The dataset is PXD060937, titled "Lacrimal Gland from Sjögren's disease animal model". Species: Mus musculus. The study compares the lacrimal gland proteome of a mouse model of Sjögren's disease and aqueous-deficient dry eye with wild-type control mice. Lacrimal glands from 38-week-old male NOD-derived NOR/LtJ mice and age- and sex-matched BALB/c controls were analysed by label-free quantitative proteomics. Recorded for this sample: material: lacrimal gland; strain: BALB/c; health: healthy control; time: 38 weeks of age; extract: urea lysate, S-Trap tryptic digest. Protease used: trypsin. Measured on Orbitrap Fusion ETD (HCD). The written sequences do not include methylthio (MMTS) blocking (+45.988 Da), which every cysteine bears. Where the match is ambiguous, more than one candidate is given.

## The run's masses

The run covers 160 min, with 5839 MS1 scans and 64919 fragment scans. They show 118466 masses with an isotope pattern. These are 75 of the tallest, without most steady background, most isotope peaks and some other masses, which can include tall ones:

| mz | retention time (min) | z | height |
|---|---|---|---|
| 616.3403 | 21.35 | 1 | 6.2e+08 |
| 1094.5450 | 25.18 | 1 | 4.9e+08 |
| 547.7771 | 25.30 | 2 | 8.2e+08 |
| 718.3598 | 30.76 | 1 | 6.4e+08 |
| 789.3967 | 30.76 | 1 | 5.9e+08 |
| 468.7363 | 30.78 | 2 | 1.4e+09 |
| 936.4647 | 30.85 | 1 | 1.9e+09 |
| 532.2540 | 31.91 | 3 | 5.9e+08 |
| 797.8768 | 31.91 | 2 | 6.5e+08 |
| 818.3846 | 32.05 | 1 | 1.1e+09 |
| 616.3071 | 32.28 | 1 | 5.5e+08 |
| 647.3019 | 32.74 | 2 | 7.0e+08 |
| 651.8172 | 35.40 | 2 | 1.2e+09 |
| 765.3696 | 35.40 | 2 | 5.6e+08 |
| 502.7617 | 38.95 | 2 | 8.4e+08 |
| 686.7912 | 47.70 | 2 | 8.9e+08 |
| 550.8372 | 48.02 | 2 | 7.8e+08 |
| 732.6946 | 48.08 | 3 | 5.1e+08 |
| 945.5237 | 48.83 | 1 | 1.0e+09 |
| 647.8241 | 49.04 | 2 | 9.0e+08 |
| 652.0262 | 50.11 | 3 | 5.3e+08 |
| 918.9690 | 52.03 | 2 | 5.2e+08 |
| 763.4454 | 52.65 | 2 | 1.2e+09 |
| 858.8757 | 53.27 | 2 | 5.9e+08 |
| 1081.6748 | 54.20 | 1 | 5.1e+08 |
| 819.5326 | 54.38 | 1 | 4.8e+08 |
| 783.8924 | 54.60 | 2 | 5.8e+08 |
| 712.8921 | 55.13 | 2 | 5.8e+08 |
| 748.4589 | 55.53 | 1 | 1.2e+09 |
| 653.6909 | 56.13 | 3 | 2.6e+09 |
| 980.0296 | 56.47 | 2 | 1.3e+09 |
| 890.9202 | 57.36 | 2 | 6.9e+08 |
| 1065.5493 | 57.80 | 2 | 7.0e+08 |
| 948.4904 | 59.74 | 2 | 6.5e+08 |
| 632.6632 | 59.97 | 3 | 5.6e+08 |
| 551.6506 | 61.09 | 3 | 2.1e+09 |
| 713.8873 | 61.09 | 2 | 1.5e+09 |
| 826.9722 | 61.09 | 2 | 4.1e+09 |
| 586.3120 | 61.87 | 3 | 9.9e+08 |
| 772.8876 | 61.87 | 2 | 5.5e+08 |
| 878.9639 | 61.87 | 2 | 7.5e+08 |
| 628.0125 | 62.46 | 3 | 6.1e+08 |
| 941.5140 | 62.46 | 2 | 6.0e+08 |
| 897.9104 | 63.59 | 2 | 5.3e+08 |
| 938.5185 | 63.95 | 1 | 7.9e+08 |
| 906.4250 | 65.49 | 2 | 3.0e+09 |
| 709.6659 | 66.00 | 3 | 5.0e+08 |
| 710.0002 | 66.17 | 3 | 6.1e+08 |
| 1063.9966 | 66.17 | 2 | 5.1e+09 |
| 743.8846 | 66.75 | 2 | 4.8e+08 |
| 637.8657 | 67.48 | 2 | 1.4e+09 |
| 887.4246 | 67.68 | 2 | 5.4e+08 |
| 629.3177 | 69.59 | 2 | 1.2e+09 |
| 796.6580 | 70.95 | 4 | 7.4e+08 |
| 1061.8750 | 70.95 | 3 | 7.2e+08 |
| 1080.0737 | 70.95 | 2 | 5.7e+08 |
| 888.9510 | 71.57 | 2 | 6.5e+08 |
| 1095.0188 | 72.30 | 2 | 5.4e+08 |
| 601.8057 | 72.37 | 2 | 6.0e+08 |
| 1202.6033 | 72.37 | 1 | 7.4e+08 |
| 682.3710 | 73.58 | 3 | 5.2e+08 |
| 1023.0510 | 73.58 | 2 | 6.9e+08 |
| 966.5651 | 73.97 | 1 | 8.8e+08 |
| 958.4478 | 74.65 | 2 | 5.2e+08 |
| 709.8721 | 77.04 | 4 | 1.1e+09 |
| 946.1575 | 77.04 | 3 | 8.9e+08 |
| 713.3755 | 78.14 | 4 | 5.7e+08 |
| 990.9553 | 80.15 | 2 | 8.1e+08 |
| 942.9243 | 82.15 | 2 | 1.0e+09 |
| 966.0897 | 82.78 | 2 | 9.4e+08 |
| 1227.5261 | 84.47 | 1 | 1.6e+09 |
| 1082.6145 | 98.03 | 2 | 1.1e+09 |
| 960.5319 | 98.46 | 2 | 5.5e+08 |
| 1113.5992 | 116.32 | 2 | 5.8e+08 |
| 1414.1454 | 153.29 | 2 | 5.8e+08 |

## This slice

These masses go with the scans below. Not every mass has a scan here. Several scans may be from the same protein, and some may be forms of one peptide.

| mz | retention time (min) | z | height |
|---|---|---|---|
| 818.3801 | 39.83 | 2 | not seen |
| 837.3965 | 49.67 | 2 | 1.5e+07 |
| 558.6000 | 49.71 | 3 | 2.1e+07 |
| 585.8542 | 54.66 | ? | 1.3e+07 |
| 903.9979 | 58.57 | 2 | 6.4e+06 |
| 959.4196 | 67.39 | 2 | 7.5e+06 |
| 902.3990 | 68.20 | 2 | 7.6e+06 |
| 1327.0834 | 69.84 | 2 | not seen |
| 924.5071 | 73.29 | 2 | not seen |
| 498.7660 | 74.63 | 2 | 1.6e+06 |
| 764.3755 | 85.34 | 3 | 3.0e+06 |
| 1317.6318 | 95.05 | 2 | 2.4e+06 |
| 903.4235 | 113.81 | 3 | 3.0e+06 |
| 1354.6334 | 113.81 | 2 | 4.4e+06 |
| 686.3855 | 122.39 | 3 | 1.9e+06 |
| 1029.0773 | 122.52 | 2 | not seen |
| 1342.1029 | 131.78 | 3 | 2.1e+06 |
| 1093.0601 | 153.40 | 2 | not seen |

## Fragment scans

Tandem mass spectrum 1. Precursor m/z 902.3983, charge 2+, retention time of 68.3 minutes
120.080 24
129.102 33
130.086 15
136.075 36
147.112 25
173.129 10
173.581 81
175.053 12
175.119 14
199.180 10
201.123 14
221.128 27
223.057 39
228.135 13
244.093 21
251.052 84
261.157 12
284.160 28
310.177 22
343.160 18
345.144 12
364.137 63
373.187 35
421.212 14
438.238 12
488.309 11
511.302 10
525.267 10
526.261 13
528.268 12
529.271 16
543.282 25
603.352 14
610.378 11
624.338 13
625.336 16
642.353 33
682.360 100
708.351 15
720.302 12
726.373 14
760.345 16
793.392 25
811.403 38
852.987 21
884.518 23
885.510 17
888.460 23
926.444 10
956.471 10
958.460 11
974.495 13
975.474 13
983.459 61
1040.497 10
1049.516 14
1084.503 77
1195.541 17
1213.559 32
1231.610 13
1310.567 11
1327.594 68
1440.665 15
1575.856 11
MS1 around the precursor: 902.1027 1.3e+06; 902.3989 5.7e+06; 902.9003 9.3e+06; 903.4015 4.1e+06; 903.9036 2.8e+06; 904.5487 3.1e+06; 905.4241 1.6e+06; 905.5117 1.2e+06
Leading candidate: TCLLNETGDEPFQYK
How sure: 99%
Interpreted peaks:
y1: 147.11
y2: 310.18
y3: 438.24
y5: 682.36
y6: 811.40
y7: 926.44
y8: 983.46
y9: 1084.50
y10: 1213.56
y11: 1327.59
y12: 1440.67
b2: 251.05
b3: 364.14
b6: 720.30
y1-H2O: 129.10
y1-NH3: 130.09
y3-NH3: 421.21
y6-H2O: 793.39
y10-H2O: 1195.54
y11-NH3: 1310.57
a2: 223.06
internal-LN: 228.14
internal-NE: 244.09
internal-NET: 345.14
internal-PFQ: 373.19
immonium F: 120.08
immonium Y: 136.08

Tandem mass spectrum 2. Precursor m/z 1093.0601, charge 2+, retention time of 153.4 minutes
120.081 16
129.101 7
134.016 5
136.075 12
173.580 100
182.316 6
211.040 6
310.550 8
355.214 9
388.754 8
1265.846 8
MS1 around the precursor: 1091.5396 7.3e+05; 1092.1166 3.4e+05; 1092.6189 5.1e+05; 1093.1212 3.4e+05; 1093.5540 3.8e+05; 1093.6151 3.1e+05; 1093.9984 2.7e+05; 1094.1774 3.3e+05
Leading candidate: KLTQNQECVLKEQLEAHK
How sure: 60%
Interpreted peaks:
y3: 355.21
y1-H2O: 129.10

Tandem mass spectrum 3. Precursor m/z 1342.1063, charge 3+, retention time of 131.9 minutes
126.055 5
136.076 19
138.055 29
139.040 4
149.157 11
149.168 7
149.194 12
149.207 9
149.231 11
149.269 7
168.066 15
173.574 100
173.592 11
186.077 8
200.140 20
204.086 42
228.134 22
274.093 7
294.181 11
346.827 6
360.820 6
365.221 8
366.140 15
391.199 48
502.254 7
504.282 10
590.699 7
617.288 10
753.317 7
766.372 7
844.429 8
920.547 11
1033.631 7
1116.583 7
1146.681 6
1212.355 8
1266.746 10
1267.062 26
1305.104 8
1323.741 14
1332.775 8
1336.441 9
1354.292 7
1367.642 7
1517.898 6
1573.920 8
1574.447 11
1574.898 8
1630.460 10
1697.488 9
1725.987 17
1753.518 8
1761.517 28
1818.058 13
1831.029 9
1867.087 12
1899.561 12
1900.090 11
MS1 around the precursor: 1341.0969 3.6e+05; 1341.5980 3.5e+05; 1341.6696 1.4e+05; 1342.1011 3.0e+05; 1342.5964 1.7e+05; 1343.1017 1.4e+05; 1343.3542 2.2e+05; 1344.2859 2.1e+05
Leading candidate: NLYIAGFSLLLSFLLRRLVTLISQQATLLASNEAFK
How sure: 60%
Interpreted peaks:
y2: 294.18
y3: 365.22
y7: 766.37
b2: 228.13
b3: 391.20
b4: 504.28
a2: 200.14
prec-NH3 3+: 1336.44
immonium Y: 136.08

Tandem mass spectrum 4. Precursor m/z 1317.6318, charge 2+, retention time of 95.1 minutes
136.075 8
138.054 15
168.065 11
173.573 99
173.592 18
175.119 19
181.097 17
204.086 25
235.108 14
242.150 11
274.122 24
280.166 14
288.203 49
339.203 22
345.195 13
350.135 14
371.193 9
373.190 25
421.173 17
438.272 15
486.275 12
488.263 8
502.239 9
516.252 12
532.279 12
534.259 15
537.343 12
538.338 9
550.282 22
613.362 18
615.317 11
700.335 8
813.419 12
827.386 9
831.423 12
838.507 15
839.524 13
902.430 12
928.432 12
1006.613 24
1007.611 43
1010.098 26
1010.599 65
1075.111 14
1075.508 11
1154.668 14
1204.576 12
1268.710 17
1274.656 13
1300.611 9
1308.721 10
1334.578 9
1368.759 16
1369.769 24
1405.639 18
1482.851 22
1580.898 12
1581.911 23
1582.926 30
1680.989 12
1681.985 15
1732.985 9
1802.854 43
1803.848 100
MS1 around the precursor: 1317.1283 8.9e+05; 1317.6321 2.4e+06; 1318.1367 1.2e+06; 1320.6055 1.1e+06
Leading candidate: unidentified
A peptide near this m/z would explain some peaks: YAIGEPTVPSTLAEEFTYNPFMR, 2+, precursor 1317.13. Ions: y1 175.12, b2 235.11, b5 534.26, y4 550.28, y6 827.39, b8 831.42, y7 928.43, y8 1075.51

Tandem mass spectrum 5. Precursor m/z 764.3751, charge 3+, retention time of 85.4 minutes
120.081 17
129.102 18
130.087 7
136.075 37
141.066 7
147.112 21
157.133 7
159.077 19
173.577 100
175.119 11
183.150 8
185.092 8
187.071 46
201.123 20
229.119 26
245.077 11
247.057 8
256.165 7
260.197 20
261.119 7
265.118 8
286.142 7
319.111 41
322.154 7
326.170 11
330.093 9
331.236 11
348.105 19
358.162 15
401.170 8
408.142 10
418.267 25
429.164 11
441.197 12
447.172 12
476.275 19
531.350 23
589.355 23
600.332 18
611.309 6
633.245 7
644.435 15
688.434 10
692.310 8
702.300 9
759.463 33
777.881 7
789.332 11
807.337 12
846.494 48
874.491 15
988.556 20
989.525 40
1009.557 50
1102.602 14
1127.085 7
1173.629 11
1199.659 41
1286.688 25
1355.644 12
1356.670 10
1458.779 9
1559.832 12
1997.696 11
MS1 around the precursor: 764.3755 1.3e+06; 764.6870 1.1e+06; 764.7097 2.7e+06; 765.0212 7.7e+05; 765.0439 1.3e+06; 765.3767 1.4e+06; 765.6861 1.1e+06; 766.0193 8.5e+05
Leading candidate: GEVPCTVTTASPLDDAVLSELK
How sure: 99%
Interpreted peaks:
y1: 147.11
y2: 260.20
y4: 476.28
y5: 589.36
y6: 688.43
y7: 759.46
y8: 874.49
y9: 989.53
y10: 1102.60
y11: 1199.66
y11 2+: 600.33
y12: 1286.69
y14: 1458.78
y15: 1559.83
b2: 187.07
b3: 286.14
b6: 633.25
y1-H2O: 129.10
y1-NH3: 130.09
a2: 159.08
internal-EVP: 326.17
internal-PCT-H2O: 330.09
internal-PCT: 348.11
internal-DDAV: 401.17
internal-PLDD: 441.20
internal-VPCT: 447.17
internal-PLDDAV: 611.31

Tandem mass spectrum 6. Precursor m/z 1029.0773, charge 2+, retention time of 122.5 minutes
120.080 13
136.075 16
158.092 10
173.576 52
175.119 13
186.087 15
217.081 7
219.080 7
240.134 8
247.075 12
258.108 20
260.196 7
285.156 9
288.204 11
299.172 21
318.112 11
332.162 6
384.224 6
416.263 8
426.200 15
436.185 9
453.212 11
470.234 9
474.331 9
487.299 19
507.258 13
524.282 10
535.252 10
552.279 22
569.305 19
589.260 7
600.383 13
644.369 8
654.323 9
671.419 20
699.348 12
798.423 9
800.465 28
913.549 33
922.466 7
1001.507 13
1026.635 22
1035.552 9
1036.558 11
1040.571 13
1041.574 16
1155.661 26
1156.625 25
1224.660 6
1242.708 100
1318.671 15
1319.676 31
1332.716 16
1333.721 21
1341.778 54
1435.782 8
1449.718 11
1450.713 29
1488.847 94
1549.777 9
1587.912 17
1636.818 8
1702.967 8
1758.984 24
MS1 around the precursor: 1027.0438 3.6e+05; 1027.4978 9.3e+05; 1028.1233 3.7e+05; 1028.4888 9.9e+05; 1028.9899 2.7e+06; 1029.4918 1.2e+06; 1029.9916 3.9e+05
Leading candidate: NALGNVFVSELLEALAQLR
How sure: 99%
Interpreted peaks:
y1: 175.12
y2: 288.20
y3: 416.26
y4: 487.30
y5: 600.38
y6: 671.42
y7: 800.47
y8: 913.55
y9: 1026.64
y11: 1242.71
y12: 1341.78
y13: 1488.85
y14: 1587.91
y16: 1758.98
b2: 186.09
b3: 299.17
b5: 470.23
b6: 569.31
b5-NH3: 453.21
b6-NH3: 552.28
b7-NH3: 699.35
b8-NH3: 798.42
a2: 158.09
internal-LGN: 285.16
internal-LGNV: 384.22
immonium F: 120.08
Likely co-fragmented peptide: SELSSNFEQVILGLMTPTVLYDVQELR, 3+, precursor 1027.87. Ions: b2 217.08, y5 644.37, y7 922.47, y8 1035.55, y11 1332.72

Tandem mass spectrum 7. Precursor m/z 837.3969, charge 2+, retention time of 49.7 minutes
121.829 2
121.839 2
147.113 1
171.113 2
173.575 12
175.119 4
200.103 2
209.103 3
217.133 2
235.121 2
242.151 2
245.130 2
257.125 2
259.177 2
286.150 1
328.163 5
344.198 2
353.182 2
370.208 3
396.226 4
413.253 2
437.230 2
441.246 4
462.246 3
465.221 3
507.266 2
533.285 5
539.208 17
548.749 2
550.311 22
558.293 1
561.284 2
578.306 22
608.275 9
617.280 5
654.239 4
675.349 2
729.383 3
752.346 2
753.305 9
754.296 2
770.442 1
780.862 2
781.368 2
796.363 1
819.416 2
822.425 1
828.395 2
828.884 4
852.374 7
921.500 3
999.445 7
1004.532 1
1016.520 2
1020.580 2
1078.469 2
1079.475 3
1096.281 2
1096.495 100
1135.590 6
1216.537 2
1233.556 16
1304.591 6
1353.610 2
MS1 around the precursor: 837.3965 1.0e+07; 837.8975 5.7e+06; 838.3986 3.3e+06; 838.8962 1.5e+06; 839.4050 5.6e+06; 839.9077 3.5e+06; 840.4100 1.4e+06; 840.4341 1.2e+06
Leading candidate: LGAQAHPFVVDCSQR
How sure: 99%
Interpreted peaks:
y1: 175.12
y4: 539.21
y5: 654.24
y6: 753.31
y7: 852.37
y8: 999.45
y9: 1096.50
y9 2+: 548.75
y10: 1233.56
y10 2+: 617.28
y11: 1304.59
y13 2+: 752.35
y14 2+: 780.86
b2: 171.11
b3: 242.15
b4: 370.21
b5: 441.25
b6: 578.31
b7: 675.35
b8: 822.43
b9: 921.50
b10: 1020.58
b11: 1135.59
y2-NH3: 286.15
y9-H2O: 1078.47
y9-NH3: 1079.48
y10-NH3: 1216.54
y10-H2O 2+: 608.28
b4-NH3: 353.18
b6-NH3: 561.28
b13-H2O: 1353.61
a5: 413.25
a6: 550.31
prec-H2O 2+: 828.40
prec-NH3 2+: 828.88
internal-AQ: 200.10
internal-AH: 209.10
internal-PF-CO: 217.13
internal-HP: 235.12
internal-PF: 245.13
internal-GAQ: 257.13
internal-GAQA: 328.16
internal-PFV: 344.20
internal-PFVVD: 558.29
y14 2+ iso1: 781.37

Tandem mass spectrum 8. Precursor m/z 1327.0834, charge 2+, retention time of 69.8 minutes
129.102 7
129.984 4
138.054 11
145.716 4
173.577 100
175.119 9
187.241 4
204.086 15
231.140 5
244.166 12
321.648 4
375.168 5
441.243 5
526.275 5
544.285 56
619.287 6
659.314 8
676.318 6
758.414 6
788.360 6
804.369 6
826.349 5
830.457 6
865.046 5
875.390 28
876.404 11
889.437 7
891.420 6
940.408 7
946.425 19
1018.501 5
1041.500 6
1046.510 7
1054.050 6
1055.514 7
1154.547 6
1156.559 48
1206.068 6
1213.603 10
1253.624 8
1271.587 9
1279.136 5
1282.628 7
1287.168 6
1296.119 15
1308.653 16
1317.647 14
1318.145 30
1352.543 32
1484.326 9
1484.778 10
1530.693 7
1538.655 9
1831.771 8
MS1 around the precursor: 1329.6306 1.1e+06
Leading candidate: SFTGMLGGASSGAEEDPLASEDPSNAR
How sure: 90%
Interpreted peaks:
y1: 175.12
y5: 544.29
y6: 659.31
y7: 788.36
y8: 875.39
y9: 946.43
y11: 1156.56
y12: 1271.59
y18: 1831.77
y5-H2O: 526.28
y10-H2O: 1041.50
b4-H2O: 375.17
b6-H2O: 619.29
b7-H2O: 676.32
b9-H2O: 804.37

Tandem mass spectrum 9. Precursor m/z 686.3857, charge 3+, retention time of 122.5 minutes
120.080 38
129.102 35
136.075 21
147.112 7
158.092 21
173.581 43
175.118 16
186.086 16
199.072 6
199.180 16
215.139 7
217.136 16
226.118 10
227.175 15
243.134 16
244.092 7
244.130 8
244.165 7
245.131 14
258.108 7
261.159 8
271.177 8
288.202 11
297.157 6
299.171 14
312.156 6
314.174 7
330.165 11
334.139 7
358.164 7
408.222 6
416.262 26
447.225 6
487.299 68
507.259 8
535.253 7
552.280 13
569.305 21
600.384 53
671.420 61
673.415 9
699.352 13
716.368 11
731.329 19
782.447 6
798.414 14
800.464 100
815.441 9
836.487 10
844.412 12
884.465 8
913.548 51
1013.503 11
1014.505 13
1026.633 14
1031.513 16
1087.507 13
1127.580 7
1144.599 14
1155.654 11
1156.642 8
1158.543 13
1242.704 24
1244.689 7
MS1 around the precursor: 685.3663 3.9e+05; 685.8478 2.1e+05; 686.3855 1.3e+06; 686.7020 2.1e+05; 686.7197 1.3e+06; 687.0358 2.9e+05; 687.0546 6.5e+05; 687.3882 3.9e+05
The same neutral mass as scan 6, at another charge and at about the same time. Recurring here: scan 6's y3, y4, y5, y6, y7, y8, y9 and y11.
Leading candidate: NALGNVFVSELLEALAQLR
How sure: 99%
Interpreted peaks:
y1: 175.12
y2: 288.20
y3: 416.26
y4: 487.30
y5: 600.38
y6: 671.42
y7: 800.46
y8: 913.55
y9: 1026.63
y11: 1242.70
b2: 186.09
b3: 299.17
b6: 569.31
b7: 716.37
b8: 815.44
b10: 1031.51
b11: 1144.60
y7-H2O: 782.45
b6-NH3: 552.28
b7-NH3: 699.35
b8-NH3: 798.41
b9-H2O: 884.47
b10-H2O: 1013.50
b11-NH3: 1127.58
a2: 158.09
a3: 271.18
internal-LL-CO: 199.18
internal-EL-CO: 215.14
internal-LL: 227.18
internal-EL: 243.13
internal-SEL-H2O: 312.16
internal-LEA: 314.17
internal-SEL: 330.17
immonium F: 120.08
b10-H2O iso1: 1014.51

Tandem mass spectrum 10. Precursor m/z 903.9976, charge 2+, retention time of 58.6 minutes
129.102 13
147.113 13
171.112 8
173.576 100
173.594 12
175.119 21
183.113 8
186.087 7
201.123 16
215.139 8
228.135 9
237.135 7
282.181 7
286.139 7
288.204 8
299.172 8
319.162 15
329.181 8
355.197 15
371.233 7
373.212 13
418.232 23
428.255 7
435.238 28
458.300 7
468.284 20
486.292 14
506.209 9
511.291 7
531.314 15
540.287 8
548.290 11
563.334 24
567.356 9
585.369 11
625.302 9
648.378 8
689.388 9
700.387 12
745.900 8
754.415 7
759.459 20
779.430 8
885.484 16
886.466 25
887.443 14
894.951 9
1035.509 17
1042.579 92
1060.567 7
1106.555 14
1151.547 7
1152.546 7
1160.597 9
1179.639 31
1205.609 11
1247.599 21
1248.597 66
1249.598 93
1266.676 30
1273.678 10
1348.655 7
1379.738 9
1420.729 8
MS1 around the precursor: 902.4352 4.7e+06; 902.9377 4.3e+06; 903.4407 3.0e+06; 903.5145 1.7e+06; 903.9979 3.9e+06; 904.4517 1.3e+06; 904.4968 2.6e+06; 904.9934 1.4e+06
Leading candidate: VTVQLSHPADMQLVLR
How sure: 99%
Interpreted peaks:
y1: 175.12
y2: 288.20
y6: 759.46
y9: 1042.58
y10: 1179.64
y11: 1266.68
y12: 1379.74
y13 2+: 754.42
b2: 201.12
b4: 428.26
b13: 1420.73
y13-NH3 2+: 745.90
b2-H2O: 183.11
b3-H2O: 282.18
internal-TVQ: 329.18
internal-LSHP: 435.24

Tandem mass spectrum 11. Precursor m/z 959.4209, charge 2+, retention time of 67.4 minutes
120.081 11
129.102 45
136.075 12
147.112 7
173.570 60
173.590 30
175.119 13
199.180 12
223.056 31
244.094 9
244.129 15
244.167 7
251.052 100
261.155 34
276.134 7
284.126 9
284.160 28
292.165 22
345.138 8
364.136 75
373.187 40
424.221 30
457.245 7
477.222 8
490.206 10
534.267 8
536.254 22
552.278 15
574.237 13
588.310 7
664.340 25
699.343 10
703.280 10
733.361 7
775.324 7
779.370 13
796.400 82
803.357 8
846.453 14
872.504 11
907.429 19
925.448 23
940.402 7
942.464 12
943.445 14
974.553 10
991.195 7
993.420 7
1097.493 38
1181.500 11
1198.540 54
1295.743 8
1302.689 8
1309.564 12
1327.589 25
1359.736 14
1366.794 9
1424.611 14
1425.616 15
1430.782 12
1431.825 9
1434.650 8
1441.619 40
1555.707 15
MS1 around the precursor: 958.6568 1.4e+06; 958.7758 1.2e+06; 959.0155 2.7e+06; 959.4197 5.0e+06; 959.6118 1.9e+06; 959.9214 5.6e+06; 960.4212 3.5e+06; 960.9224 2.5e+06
Compared with scan 1, this peptide measures about 114.05 Da heavier. Shared peaks include scan 1's b2 and b3. Shifted by that mass: that scan's y1 to 261.16 (y2 here), y2 to 424.22 (y3 here), y3 to 552.28 (y4 here), y5 to 796.40 (y6 here), y6 to 925.45 (y7 here).
Leading candidate: TCLLNETGDEPFQYKN
How sure: 99%
Interpreted peaks:
y2: 261.16
y3: 424.22
y4: 552.28
y5: 699.34
y6: 796.40
y7: 925.45
y9: 1097.49
y10: 1198.54
y11: 1327.59
y12: 1441.62
b2: 251.05
b3: 364.14
b4: 477.22
y2-NH3: 244.13
y4-H2O: 534.27
y6-NH3: 779.37
y7-H2O: 907.43
y10-NH3: 1181.50
y11-H2O: 1309.56
y12-NH3: 1424.61
b5-NH3: 574.24
b6-NH3: 703.28
a2: 223.06
internal-NE: 244.09
internal-FQ: 276.13
internal-YK: 292.17
internal-PFQ: 373.19
internal-PFQY: 536.25
immonium F: 120.08
immonium Y: 136.08
y12-NH3 iso1: 1425.62

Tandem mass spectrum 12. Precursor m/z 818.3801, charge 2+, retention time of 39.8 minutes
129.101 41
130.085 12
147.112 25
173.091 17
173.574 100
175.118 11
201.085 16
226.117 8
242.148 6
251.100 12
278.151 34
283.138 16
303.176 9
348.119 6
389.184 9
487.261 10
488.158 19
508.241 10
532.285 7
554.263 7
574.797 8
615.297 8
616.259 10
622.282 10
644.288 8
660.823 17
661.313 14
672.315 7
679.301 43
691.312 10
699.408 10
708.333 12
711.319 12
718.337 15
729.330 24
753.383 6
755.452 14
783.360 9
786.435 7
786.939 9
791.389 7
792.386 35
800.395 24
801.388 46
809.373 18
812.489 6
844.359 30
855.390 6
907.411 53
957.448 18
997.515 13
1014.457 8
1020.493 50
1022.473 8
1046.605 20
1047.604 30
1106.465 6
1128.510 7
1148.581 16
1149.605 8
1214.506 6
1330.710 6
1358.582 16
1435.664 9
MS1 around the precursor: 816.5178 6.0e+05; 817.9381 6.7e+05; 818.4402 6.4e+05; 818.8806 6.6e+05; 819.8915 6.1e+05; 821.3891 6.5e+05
Leading candidate: AEDGDKLDIGNTEMK
How sure: 99%
Interpreted peaks:
y1: 147.11
y2: 278.15
y4: 508.24
y5: 622.28
y6: 679.30
y7: 792.39
y8: 907.41
y9: 1020.49
y10: 1148.58
y10 2+: 574.80
y12 2+: 660.82
y13: 1435.66
y13 2+: 718.34
b2: 201.09
b5: 488.16
b6: 616.26
b7: 729.33
b8: 844.36
b9: 957.45
b10: 1014.46
b11: 1128.51
b13: 1358.58
y1-H2O: 129.10
y1-NH3: 130.09
y3-H2O: 389.18
b7-H2O: 711.32
a2: 173.09
prec-H2O 2+: 809.37

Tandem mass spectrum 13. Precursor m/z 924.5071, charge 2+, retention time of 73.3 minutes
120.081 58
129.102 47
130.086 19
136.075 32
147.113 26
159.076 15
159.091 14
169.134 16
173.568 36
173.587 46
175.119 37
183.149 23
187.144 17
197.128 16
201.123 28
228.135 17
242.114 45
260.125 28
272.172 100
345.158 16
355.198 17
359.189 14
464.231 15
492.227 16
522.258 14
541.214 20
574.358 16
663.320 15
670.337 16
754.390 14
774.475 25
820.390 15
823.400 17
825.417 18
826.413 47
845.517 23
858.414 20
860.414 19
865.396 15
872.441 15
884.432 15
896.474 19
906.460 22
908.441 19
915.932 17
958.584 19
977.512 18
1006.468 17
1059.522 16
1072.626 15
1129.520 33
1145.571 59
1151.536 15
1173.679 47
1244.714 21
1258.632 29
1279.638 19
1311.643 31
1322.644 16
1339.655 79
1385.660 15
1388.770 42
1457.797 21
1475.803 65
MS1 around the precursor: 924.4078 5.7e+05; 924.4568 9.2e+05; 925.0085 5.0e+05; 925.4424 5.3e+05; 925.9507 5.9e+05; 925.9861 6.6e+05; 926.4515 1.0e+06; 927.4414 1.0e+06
Leading candidate: SATISGSATNLASLTAALAK
How sure: 99%
Interpreted peaks:
y1: 147.11
y6: 574.36
y8: 774.48
y9: 845.52
y10: 958.58
y11: 1072.63
y12: 1173.68
y13: 1244.71
y15: 1388.77
y16: 1475.80
b2: 159.08
b3: 260.13
y1-H2O: 129.10
y1-NH3: 130.09
y2-NH3: 201.12
y16-H2O: 1457.80
b3-H2O: 242.11
b4-H2O: 355.20
internal-TISG: 359.19

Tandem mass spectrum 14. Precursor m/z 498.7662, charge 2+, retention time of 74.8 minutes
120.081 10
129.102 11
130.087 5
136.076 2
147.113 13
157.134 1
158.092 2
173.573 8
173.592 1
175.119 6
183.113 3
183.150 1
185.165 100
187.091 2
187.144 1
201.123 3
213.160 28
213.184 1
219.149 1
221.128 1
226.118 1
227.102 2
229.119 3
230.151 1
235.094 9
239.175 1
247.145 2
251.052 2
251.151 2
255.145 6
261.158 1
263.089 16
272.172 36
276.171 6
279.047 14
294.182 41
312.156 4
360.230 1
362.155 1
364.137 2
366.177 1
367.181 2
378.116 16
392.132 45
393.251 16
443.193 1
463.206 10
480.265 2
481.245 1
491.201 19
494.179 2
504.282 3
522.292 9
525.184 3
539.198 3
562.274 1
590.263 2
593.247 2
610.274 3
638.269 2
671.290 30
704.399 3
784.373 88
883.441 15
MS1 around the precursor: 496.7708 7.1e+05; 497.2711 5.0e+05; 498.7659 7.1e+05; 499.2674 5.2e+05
Leading candidate: LVLCEVFK
How sure: 99%
Interpreted peaks:
y1: 147.11
y2: 294.18
y3: 393.25
y4: 522.29
y5: 671.29
y6: 784.37
y7: 883.44
b2: 213.16
y1-H2O: 129.10
y1-NH3: 130.09
y2-H2O: 276.17
y4-H2O: 504.28
a2: 185.17
internal-EV-CO: 201.12
internal-VF-CO: 219.15
internal-EV: 229.12
internal-LC-CO: 235.09
internal-VF: 247.15
internal-CE-CO: 251.05
internal-LC: 263.09
internal-CE: 279.05
internal-VLC: 362.16
internal-CEV: 378.12
internal-LCE: 392.13
internal-VLCE: 491.20
internal-CEVF: 525.18
immonium F: 120.08

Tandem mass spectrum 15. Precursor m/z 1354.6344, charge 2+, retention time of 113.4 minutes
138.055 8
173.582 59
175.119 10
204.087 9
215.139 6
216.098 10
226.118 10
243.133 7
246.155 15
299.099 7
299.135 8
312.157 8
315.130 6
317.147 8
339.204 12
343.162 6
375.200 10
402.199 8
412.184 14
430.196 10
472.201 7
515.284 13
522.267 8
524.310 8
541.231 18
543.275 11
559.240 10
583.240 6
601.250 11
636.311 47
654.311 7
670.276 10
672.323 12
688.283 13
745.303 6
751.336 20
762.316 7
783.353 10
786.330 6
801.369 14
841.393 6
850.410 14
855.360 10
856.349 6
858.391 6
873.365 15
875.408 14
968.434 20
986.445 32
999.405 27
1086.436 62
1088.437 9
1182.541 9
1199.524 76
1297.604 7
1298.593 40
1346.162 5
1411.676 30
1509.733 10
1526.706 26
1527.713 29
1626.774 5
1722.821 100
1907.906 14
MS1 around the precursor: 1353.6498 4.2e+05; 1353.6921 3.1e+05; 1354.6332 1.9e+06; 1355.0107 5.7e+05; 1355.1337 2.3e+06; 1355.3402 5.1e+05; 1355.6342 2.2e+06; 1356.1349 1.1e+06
Leading candidate: ISN(deam)GGLEEGQPVDLVLSCVDNFEAR
How sure: 90%
Interpreted peaks:
y1: 175.12
y2: 246.16
y3: 375.20
y4: 522.27
y5: 636.31
y6: 751.34
y7: 850.41
y8: 999.41
y9: 1086.44
y10: 1199.52
y11: 1298.59
y12: 1411.68
y13: 1526.71
y15: 1722.82
y17: 1907.91
b5: 430.20
b6: 543.28
b7: 672.32
b8: 801.37
b9: 858.39
b10: 986.45
b13: 1297.60
b15: 1509.73
b5-H2O: 412.18
b7-H2O: 654.31
b8-H2O: 783.35
b10-H2O: 968.43
a5: 402.20
a6: 515.28
internal-LE-CO: 215.14
internal-QP: 226.12
internal-LE: 243.13
internal-PVD: 312.16
internal-EGQ: 315.13
internal-N(deam)GGL: 343.16
internal-PVDLV: 524.31
y13 iso1: 1527.71

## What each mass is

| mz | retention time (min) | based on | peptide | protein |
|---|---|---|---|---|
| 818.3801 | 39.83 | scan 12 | AEDGDKLDIGNTEMK | Bcap31 |
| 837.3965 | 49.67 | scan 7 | LGAQAHPFVVDCSQR | Hsd17b11 |
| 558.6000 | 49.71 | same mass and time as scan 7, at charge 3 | LGAQAHPFVVDCSQR | Hsd17b11 |
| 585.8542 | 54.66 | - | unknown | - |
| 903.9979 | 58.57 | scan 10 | VTVQLSHPADMQLVLR | Kif13b |
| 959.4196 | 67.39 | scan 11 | TCLLNETGDEPFQYKN | Glul |
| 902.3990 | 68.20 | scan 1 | TCLLNETGDEPFQYK | Glul |
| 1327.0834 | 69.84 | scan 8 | SFTGMLGGASSGAEEDPLASEDPSNAR | Kif13b |
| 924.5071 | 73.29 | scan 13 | SATISGSATNLASLTAALAK | Kif13b |
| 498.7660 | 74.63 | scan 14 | LVLCEVFK | Glul |
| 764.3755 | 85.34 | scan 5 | GEVPCTVTTASPLDDAVLSELK | Atp5po |
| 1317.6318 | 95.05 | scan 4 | unknown | - |
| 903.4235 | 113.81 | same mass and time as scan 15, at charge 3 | ISN(deam)GGLEEGQPVDLVLSCVDNFEAR | Uba5 |
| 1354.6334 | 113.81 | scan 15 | ISN(deam)GGLEEGQPVDLVLSCVDNFEAR | Uba5 |
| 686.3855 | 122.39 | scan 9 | NALGNVFVSELLEALAQLR | Echdc2 |
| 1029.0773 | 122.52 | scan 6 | NALGNVFVSELLEALAQLR | Echdc2 |
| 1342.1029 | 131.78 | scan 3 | NLYIAGFSLLLSFLLRRLVTLISQQATLLASNEAFK (uncertain) | Bcap31, if the peptide is right |
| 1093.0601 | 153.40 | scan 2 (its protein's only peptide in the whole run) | KLTQNQECVLKEQLEAHK (uncertain) | Ccdc136, if the peptide is right (rests on one peptide) |

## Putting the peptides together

- Scans 1, 11 and 14: 3 peptides of Glutamine synthetase (Glul, P15105). These scans cover residues 96-103 and 358-373 of its 373 residues.
- Scans 8, 10 and 13: 3 peptides of Kinesin family member 13B (Kif13b, A0A286YCV9). These scans cover residues 1252-1267, 1672-1698 and 1812-1831 of its 1847 residues.